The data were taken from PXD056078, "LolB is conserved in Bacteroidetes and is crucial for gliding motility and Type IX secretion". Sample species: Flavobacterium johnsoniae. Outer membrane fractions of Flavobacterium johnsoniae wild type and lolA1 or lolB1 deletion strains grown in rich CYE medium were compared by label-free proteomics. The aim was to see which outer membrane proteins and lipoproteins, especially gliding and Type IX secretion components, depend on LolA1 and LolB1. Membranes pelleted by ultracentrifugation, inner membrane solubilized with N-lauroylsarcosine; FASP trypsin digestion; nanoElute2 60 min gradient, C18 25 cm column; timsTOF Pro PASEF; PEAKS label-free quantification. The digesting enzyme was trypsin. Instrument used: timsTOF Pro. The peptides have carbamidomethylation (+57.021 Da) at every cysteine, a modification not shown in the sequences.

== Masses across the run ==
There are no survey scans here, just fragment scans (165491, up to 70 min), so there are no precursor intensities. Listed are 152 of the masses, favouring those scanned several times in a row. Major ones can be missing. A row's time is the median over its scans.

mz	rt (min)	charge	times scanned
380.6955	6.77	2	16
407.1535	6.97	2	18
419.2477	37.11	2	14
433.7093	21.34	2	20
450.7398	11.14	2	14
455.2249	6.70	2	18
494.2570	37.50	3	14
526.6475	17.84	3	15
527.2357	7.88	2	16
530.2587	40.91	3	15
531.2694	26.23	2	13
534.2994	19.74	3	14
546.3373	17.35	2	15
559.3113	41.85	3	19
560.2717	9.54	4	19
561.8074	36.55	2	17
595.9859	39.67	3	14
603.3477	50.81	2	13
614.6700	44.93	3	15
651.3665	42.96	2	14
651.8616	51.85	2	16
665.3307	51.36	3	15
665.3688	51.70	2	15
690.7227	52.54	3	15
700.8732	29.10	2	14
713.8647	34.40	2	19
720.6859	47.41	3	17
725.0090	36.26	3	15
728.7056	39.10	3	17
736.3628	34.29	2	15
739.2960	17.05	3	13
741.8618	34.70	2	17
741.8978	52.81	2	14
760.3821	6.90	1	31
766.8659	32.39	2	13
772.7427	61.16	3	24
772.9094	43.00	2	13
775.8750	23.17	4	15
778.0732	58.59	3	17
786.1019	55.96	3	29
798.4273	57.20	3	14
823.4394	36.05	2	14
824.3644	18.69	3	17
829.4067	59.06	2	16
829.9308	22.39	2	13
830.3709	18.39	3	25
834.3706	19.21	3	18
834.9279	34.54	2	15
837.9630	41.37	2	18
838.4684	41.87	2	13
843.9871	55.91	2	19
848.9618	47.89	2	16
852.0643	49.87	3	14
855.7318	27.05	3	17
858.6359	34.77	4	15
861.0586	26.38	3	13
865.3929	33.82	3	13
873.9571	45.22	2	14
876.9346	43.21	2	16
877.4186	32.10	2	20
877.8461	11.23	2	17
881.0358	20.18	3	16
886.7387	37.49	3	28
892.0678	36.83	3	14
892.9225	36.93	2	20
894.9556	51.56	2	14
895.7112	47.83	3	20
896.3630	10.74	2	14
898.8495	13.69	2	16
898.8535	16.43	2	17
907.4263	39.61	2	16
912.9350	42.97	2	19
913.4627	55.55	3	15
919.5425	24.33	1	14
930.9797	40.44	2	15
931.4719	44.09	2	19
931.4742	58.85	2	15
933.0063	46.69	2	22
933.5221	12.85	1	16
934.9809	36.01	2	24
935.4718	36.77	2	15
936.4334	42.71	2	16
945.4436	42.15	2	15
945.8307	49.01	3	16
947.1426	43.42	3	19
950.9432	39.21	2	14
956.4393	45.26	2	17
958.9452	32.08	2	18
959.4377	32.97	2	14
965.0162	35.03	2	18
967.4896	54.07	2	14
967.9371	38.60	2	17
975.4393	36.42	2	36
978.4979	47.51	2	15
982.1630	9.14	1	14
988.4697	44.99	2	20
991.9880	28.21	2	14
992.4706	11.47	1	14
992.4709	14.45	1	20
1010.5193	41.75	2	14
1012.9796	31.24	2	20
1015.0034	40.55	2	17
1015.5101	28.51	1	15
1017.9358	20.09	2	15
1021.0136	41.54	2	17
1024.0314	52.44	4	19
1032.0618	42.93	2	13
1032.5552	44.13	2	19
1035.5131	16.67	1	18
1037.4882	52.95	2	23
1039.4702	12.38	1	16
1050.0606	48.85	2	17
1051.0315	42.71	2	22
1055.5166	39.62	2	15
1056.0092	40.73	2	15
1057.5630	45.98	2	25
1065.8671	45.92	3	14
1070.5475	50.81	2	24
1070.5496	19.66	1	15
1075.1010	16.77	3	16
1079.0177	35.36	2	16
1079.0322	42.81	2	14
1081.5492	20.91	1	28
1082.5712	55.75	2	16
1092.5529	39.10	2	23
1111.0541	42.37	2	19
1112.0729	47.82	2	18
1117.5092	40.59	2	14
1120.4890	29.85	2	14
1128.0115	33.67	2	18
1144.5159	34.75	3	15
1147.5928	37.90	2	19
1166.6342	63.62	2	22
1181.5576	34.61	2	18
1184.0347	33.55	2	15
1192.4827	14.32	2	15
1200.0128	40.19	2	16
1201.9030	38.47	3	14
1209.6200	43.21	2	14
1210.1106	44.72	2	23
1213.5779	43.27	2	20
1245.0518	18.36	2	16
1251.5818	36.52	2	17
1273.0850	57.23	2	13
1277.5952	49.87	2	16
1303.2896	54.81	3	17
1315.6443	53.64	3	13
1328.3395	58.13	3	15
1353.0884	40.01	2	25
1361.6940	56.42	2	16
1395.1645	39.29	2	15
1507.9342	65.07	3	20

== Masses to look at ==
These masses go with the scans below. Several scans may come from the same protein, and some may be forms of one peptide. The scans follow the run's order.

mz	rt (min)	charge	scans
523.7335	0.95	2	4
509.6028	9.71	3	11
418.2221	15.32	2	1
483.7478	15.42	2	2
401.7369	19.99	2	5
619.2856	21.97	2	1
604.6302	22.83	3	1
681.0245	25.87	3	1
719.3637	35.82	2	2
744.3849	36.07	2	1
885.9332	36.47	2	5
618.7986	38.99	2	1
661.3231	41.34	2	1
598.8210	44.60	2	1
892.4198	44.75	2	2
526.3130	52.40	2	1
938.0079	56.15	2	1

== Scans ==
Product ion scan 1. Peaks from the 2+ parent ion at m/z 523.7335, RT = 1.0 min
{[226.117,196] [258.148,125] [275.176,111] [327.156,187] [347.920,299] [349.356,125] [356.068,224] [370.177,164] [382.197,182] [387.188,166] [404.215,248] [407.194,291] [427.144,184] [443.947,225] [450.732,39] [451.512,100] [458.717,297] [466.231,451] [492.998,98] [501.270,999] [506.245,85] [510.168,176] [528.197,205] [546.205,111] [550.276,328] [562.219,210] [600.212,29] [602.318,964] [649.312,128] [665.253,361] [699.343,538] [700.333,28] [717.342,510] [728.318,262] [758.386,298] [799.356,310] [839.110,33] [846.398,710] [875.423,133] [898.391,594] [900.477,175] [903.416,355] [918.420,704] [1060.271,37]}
Best match: EAEDTPQEK, 99%
Assigned peaks: 258.15 y2-H2O, 387.19 y3-NH3, 404.22 y3, 427.14 b4-H2O, 501.27 y4, 528.20 b5-H2O, 546.21 b5, 602.32 y5, 699.34 y6-H2O, 717.34 y6, 846.40 y7

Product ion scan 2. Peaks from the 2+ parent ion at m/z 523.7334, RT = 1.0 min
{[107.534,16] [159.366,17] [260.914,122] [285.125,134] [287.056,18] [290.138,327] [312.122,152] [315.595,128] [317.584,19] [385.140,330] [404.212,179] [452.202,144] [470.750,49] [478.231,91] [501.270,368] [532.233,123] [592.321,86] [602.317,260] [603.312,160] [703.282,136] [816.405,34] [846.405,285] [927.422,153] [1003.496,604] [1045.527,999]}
Same precursor as scan 1 and at about the same time. The peaks in common include scan 1's y3, y4 and y5.
Best match: EAEDTPQEK, 90%
Assigned peaks: 312.12 b3-H2O, 404.21 y3, 501.27 y4, 602.32 y5

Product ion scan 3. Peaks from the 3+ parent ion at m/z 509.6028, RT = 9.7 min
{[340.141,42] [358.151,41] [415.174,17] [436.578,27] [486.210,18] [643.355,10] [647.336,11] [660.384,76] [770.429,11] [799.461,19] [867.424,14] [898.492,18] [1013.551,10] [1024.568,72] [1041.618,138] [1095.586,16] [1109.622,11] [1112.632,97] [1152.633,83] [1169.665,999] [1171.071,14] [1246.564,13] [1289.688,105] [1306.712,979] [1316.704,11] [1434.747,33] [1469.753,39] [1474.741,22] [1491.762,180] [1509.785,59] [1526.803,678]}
Best match: GYHGAPQRPYKPR, 90%
Assigned peaks: 340.14 b3-H2O, 358.15 b3, 415.17 b4, 486.21 b5, 643.36 y5-NH3, 660.38 y5, 770.43 internal-PQRPYK, 799.46 y6-NH3, 867.42 b8, 1024.57 y8-NH3, 1112.63 y9, 1152.63 y10-NH3, 1169.67 y10, 1289.69 y11-NH3, 1306.71 y11, 1526.80 prec

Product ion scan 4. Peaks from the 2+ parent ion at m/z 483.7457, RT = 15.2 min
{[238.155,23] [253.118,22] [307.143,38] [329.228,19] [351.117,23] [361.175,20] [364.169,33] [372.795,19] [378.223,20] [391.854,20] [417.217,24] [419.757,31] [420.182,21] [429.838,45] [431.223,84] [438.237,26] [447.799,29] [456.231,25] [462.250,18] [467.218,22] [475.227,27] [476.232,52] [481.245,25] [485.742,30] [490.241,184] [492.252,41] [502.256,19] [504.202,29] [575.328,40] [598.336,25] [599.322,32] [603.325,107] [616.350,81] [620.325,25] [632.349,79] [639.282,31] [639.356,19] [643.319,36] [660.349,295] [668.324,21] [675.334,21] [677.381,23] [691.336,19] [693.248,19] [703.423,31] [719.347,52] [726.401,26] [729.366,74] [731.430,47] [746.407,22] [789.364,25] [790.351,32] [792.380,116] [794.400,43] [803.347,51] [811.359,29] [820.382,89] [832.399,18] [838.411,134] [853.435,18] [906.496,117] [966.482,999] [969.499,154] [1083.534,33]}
Best match: RFGEIGCK, 50%
Assigned peaks: 307.14 y2, 364.17 y3, 462.25 a4, 475.23 prec-NH3^2, 490.24 b4, 575.33 a5, 603.33 b5, 632.35 a6, 643.32 b6-NH3, 660.35 b6, 792.38 y7-H2O, 803.35 b7-NH3, 820.38 b7, 966.48 prec

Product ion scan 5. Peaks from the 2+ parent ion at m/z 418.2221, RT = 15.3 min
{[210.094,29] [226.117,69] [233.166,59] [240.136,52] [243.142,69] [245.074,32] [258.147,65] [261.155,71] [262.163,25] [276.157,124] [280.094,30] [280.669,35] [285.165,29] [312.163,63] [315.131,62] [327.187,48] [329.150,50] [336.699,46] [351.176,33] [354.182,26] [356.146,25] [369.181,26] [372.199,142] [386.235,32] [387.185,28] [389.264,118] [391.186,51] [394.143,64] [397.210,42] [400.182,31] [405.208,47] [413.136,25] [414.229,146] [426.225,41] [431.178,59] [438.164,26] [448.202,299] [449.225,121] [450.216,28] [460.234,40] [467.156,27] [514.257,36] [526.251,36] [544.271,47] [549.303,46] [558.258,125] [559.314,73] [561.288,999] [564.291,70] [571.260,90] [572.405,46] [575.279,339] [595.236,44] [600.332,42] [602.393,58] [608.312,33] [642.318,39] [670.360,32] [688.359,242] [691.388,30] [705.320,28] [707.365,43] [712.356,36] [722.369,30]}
Best match: FINEGQK, 25% or FLDAQNK, 10%
Different peptides fit this precursor.
Assigned peaks under the best match: 233.17 a2, 258.15 y2-NH3, 261.16 b2, 558.26 y5-NH3, 575.28 y5, 670.36 y6-H2O, 688.36 y6

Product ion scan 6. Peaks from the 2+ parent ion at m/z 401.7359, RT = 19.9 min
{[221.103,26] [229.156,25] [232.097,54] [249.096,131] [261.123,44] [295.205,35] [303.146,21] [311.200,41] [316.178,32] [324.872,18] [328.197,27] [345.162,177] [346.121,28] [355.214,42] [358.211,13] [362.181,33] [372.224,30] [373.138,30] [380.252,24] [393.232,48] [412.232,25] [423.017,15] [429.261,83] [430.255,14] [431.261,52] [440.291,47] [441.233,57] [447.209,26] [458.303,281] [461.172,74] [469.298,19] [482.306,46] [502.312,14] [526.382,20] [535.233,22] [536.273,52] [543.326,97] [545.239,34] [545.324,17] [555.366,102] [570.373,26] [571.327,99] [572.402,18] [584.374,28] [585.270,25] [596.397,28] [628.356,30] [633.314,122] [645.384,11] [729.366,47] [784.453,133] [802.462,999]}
Best match: MNVLLGR, 80%
Assigned peaks: 328.20 y3-NH3, 345.16 b3, 458.30 y4, 571.33 b5, 628.36 b6, 802.46 prec

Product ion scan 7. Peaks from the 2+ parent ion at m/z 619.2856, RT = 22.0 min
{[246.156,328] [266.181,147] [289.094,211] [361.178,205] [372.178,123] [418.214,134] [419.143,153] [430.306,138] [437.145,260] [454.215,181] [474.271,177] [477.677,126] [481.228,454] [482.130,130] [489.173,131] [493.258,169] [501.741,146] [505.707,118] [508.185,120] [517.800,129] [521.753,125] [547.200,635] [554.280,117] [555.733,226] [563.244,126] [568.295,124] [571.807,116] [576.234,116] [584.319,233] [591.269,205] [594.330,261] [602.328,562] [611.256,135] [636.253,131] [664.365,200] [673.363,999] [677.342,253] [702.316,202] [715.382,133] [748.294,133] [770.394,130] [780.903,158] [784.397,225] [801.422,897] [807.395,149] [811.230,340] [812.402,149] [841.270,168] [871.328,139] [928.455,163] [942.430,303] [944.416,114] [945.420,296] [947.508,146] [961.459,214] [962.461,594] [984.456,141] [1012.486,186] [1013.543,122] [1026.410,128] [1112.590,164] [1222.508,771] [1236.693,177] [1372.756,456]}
Best match: EFCQAQLDAR, 99%
Assigned peaks: 246.16 y2, 361.18 y3, 419.14 b3-H2O, 437.15 b3, 474.27 y4, 481.23 y8^2, 547.20 b4-H2O, 584.32 y5-H2O, 602.33 y5, 636.25 b5, 673.36 y6, 784.40 y7-NH3, 801.42 y7, 944.42 y8-NH3, 961.46 y8

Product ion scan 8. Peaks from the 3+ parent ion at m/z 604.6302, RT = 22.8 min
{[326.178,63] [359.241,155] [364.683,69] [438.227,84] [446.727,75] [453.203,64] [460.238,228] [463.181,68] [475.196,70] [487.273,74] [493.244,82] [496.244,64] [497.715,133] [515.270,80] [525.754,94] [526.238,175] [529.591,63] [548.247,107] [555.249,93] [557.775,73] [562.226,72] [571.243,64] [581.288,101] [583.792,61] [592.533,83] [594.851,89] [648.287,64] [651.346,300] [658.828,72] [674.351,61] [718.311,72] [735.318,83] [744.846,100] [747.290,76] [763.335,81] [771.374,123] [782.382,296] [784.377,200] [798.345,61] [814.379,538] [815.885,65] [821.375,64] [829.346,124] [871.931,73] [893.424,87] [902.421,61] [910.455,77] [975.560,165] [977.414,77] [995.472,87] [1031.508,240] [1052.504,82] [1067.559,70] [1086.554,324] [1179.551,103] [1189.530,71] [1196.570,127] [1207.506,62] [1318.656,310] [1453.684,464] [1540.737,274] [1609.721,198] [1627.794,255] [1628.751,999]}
Best match: AISSHKDYQMYEAIR, 99%
Assigned peaks: 326.18 y5^2, 359.24 y3, 446.73 y7-H2O^2, 496.24 b5, 651.35 y5, 658.83 y10^2, 718.31 b12-H2O^2, 782.38 y6, 814.38 y13^2, 893.42 y7-NH3, 902.42 b8, 910.46 y7, 1453.68 y11, 1540.74 y12, 1609.72 y13-H2O

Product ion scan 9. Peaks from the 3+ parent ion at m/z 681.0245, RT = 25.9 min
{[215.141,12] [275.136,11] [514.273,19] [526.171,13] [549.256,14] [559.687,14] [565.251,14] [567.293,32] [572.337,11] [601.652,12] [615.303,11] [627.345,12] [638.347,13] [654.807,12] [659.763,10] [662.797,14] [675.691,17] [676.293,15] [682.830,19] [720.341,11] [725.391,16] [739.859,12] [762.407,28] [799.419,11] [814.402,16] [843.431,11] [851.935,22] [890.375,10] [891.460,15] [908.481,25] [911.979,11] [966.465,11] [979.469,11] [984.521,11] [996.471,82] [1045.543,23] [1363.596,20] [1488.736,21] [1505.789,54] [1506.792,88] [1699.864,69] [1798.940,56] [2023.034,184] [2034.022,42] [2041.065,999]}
Best match: ELVGHGTLTHPHGFGSPIGK, 90%
Assigned peaks: 215.14 a2, 514.27 b10-H2O^2, 567.29 y11^2, 762.41 y8, 814.40 b16^2, 891.46 y18-NH3^2, 908.48 b9, 1045.54 b10, 1488.74 y15-NH3, 1505.79 y15, 1506.79 y15 isotope, 1699.86 y17, 1798.94 y18, 2041.07 prec

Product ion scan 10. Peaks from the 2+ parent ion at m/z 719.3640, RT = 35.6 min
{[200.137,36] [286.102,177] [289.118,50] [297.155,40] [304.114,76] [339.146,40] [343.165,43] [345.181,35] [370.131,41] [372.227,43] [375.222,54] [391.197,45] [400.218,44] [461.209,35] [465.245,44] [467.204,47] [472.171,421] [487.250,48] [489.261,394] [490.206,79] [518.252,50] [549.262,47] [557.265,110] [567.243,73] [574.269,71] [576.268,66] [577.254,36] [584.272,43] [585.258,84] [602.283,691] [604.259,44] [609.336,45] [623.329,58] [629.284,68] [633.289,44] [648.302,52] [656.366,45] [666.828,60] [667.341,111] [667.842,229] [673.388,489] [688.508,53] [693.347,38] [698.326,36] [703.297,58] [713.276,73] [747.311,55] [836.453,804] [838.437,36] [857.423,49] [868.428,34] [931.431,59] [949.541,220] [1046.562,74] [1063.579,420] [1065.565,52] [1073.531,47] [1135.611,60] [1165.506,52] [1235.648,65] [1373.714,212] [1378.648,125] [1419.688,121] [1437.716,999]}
Best match: SDTANLYAINDLK, 99%
Assigned peaks: 286.10 b3-H2O, 304.11 b3, 375.22 y3, 391.20 internal-NLY, 400.22 internal-TANL, 472.17 b5-NH3, 489.26 y4, 584.27 b6-H2O, 585.26 b6-NH3, 602.28 b6, 609.34 y11-H2O^2, 656.37 y6-NH3, 667.34 y12-NH3^2, 673.39 y6, 836.45 y7, 949.54 y8, 1046.56 y9-NH3, 1063.58 y9, 1235.65 y11, 1437.72 prec

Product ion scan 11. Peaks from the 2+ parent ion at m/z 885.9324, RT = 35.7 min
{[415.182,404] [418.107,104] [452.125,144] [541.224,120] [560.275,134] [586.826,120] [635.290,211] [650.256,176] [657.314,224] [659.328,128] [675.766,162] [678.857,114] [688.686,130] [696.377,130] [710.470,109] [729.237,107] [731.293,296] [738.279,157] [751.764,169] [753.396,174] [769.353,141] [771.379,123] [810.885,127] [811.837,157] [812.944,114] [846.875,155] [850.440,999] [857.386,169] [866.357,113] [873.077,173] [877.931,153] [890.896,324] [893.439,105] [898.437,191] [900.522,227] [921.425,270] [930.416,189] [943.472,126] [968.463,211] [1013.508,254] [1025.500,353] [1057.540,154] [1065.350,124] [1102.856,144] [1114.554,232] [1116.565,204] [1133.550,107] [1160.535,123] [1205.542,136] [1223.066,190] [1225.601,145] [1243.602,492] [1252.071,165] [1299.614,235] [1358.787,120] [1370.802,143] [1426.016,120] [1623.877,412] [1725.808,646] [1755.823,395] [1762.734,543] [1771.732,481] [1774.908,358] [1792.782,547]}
Best match: VDEAIETYPGYSLTGR, 90%
Assigned peaks: 415.18 b4, 657.31 b6, 678.86 y12^2, 696.38 y6, 753.40 y7, 850.44 y8, 921.43 b8, 1013.51 y9, 1114.55 y10, 1225.60 y11-H2O, 1243.60 y11

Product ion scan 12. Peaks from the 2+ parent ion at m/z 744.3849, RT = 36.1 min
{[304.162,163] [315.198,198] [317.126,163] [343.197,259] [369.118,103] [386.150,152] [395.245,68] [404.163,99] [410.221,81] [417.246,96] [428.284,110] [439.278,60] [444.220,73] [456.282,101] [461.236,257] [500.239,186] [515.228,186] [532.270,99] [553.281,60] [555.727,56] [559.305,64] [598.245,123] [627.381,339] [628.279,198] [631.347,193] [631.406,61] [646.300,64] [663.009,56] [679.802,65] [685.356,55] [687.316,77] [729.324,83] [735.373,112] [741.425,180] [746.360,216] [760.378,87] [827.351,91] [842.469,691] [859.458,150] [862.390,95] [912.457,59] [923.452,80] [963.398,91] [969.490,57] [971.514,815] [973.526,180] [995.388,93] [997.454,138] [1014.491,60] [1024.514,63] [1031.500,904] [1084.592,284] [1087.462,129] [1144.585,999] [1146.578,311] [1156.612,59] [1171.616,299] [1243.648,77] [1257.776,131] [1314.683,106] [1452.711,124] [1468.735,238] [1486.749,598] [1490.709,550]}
Best match: MNASIETNPLLER, 99%
Assigned peaks: 304.16 y2, 317.13 b3, 386.15 b4-H2O, 404.16 b4, 417.25 y3, 627.38 y5, 628.28 b6-H2O, 729.32 b7-H2O, 735.37 prec-H2O^2, 741.43 y6, 842.47 y7, 971.51 y8, 1084.59 y9, 1171.62 y10
Likely interfering peptide: TAGILGDDLAVNAEK (2+, m/z 743.90): 343.20 b4, 456.28 b5, 461.24 y4, 1031.50 y10, 1144.59 y11, 1314.68 y13

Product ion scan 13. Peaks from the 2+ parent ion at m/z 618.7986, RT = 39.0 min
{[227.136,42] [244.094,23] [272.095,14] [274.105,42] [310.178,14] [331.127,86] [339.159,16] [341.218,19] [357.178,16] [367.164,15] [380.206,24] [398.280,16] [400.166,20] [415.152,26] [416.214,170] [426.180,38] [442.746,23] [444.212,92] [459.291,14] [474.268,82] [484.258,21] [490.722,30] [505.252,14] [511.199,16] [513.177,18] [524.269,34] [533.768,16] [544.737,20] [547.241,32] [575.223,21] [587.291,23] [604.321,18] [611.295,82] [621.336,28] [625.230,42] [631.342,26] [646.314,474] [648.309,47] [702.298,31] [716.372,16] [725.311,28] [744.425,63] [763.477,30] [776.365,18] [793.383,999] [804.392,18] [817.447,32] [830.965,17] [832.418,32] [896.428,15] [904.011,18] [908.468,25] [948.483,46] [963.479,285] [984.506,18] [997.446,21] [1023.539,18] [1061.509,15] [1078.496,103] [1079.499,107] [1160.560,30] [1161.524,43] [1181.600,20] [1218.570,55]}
Best match: SADGIFGDLDAR, 99%
Assigned peaks: 244.09 internal-ADG, 274.11 b3, 331.13 b4, 357.18 internal-ADGI, 416.21 a5, 444.21 b5, 474.27 y4, 646.31 y6, 648.31 b7, 776.37 y7-NH3, 793.38 y7, 963.48 y9, 1061.51 y10-NH3, 1078.50 y10, 1079.50 y10 isotope

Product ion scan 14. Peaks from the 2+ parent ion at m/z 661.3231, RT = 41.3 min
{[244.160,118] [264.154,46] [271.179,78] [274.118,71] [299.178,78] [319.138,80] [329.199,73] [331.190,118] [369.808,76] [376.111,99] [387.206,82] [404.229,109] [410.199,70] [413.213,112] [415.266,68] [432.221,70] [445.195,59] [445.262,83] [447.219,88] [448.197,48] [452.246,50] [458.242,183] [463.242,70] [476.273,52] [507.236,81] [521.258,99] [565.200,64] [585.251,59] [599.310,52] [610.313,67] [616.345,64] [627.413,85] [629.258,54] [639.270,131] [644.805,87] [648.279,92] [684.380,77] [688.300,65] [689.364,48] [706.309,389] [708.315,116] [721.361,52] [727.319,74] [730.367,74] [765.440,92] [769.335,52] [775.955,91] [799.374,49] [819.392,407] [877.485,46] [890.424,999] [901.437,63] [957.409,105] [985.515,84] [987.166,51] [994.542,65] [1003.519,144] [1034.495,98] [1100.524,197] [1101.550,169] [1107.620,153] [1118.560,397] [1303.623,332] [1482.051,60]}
Best match: GFNLAIEDMSPK, 90%
Assigned peaks: 319.14 b3, 404.23 a4, 410.20 y7^2, 432.22 b4, 599.31 b6-NH3, 616.35 b6, 688.30 y6-H2O, 706.31 y6, 819.39 y7, 890.42 y8, 985.52 y9-H2O, 1003.52 y9, 1100.52 y10-NH3

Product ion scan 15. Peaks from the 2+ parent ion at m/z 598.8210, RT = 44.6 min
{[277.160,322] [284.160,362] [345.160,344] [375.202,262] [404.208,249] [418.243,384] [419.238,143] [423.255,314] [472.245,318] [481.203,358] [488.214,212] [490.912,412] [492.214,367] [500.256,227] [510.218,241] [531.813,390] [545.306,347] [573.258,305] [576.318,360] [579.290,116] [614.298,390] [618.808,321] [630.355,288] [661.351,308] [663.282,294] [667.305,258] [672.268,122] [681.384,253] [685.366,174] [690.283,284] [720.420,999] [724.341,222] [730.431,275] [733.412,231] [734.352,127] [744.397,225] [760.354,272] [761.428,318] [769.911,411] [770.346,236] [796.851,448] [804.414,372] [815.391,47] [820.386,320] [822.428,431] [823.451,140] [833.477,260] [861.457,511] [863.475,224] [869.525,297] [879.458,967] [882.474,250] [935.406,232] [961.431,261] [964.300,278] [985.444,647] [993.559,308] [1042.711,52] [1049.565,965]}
Best match: FGLGGFTEALGK, 90%
Assigned peaks: 375.20 b4, 579.29 b6, 804.41 y8-H2O, 822.43 y8, 861.46 y9-H2O, 879.46 y9, 1049.57 y11

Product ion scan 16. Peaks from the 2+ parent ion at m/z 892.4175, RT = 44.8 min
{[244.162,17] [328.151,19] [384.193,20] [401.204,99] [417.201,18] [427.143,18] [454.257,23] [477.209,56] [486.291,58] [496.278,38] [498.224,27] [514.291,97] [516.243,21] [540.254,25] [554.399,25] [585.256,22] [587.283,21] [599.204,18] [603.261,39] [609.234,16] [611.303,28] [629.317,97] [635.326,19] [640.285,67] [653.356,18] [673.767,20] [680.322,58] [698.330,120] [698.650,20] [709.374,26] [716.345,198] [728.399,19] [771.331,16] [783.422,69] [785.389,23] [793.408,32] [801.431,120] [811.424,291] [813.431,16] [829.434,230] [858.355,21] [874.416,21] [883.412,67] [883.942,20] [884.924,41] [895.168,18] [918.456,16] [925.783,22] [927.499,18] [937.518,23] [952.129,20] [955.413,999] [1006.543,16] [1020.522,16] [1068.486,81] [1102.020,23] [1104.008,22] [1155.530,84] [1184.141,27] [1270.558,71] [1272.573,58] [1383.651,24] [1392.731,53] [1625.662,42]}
Best match: TGIEIDSIPSMYGMNR, 99%
Assigned peaks: 244.16 a3, 401.20 b4, 486.29 a5, 496.28 b5-H2O, 514.29 b5, 611.30 b6-H2O, 629.32 b6, 640.29 y5, 698.33 b7-H2O, 716.35 b7, 771.33 y6, 811.42 b8-H2O, 829.43 b8, 858.36 y7, 883.41 prec-H2O^2, 955.41 y8, 1068.49 y9, 1155.53 y10, 1270.56 y11, 1383.65 y12

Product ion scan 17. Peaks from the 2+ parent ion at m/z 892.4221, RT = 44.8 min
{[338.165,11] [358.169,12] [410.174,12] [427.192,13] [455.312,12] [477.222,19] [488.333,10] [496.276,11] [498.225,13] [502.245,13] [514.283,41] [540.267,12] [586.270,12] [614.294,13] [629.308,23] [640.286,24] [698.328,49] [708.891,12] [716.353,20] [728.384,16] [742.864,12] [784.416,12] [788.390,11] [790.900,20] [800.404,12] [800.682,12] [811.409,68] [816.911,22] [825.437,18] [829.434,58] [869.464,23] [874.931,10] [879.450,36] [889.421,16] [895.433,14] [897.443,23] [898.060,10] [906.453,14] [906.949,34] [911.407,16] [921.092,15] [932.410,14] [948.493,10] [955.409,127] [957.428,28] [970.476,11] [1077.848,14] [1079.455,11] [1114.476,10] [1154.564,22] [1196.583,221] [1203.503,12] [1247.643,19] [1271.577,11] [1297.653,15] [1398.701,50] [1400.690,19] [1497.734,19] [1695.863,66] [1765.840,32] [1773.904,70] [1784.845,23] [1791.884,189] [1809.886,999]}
Same precursor as scan 16 and at about the same time. Shared peaks include scan 16's b5, b6, b7, b8, y5 and y8.
Best match: TGIEIDSIPSMYGMNR, 90%
Assigned peaks: 477.22 y4, 496.28 b5-H2O, 514.28 b5, 629.31 b6, 640.29 y5, 698.33 b7-H2O, 716.35 b7, 811.41 b8-H2O, 829.43 b8, 955.41 y8

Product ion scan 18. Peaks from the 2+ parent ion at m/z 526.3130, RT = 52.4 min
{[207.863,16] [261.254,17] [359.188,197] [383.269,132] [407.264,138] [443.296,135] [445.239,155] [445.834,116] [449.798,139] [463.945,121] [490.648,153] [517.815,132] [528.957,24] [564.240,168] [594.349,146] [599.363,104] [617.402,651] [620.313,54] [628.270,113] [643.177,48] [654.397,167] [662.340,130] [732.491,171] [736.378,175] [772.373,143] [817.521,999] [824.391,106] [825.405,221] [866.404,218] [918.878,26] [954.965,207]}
Best match: SFSIPLFIK, 90%
Assigned peaks: 407.26 y3, 617.40 y5, 817.52 y7

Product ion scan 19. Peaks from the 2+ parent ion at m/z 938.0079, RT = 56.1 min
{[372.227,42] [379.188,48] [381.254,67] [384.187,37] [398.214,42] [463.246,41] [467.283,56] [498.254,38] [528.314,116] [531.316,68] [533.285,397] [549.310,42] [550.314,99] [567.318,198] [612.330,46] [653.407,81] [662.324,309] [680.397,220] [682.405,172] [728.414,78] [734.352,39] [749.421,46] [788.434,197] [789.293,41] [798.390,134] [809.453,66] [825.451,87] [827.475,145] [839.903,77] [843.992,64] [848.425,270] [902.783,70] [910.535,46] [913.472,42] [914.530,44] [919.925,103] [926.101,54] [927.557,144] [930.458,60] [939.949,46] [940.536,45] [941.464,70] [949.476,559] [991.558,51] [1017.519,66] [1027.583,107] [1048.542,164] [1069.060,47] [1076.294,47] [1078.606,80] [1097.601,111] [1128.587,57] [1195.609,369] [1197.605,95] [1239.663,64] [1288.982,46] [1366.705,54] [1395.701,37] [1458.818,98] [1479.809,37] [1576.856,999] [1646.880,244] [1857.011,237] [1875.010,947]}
Best match: EVAPLGIFVTSVEPGGFR, 99%
Assigned peaks: 528.31 internal-PLGIF, 533.29 y5, 549.31 b6-H2O, 567.32 b6, 662.32 y6, 680.40 b7, 788.43 y15^2, 809.45 b8-H2O, 827.48 b8, 848.43 y8, 949.48 y9, 1027.58 b10, 1048.54 y10, 1195.61 y11, 1646.88 y16, 1875.01 prec

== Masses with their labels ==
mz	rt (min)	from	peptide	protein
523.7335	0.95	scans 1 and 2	EAEDTPQEK	Aromatic amino acid hydroxylase (A5FIM7)
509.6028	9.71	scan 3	GYHGAPQRPYKPR	Uncharacterized protein (A0A1M5SJM9)
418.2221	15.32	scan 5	FINEGQK (only a guess)	-
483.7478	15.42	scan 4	RFGEIGCK (only a guess)	Aromatic amino acid hydroxylase (A5FIM7), if the peptide is right
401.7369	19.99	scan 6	MNVLLGR (uncertain)	Uncharacterized protein, DUF1810 family (A0A1M6S9W5), if the peptide is right
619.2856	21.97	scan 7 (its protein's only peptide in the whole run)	EFCQAQLDAR	Alpha-glucosidase (A0A1M5WDD0) (rests on one peptide)
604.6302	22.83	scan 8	AISSHKDYQMYEAIR	Aromatic amino acid hydroxylase (A5FIM7)
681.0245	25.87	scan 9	ELVGHGTLTHPHGFGSPIGK	Aromatic amino acid hydroxylase (A5FIM7)
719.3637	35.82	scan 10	SDTANLYAINDLK	Uncharacterized protein, DUF1810 family (A0A1M6S9W5)
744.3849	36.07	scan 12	MNASIETNPLLER	Aromatic amino acid hydroxylase (A5FIM7)
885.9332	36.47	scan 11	VDEAIETYPGYSLTGR	uxuA
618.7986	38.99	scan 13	SADGIFGDLDAR	Uncharacterized protein, DUF1810 family (A0A1M6S9W5)
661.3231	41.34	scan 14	GFNLAIEDMSPK	Aromatic amino acid hydroxylase (A5FIM7)
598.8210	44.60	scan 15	FGLGGFTEALGK	NADP-dependent 3-hydroxy acid dehydrogenase YdfG (A0A1M5VLX0)
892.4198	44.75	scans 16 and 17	TGIEIDSIPSMYGMNR	Aromatic amino acid hydroxylase (A5FIM7)
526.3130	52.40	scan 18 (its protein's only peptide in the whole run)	SFSIPLFIK	Candidate alpha-glycosyltransferase Glycosyltransferase family 4 (A5FHQ0) (rests on one peptide)
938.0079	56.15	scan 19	EVAPLGIFVTSVEPGGFR	NADP-dependent 3-hydroxy acid dehydrogenase YdfG (A0A1M5VLX0)

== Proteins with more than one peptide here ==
- Scans 1, 2, 8, 9, 12, 14, 16 and 17: 6 peptides of Aromatic amino acid hydroxylase (Fjoh_1902, A5FIM7). These scans cover residues 1-13, 64-79, 159-173, 180-188, 357-376 and 379-390 of its 585 residues. Scan 4 may belong here too.
- Scans 10 and 13: 2 peptides of Uncharacterized protein, DUF1810 family (SAMN05444388_11328, A0A1M6S9W5). These scans cover residues 73-85 and 114-125 of its 177 residues. Scan 6 may belong here too.
- Scans 15 and 19: 2 peptides of NADP-dependent 3-hydroxy acid dehydrogenase YdfG (SAMN05444388_11850, A0A1M5VLX0). These scans cover residues 153-182 of its 292 residues.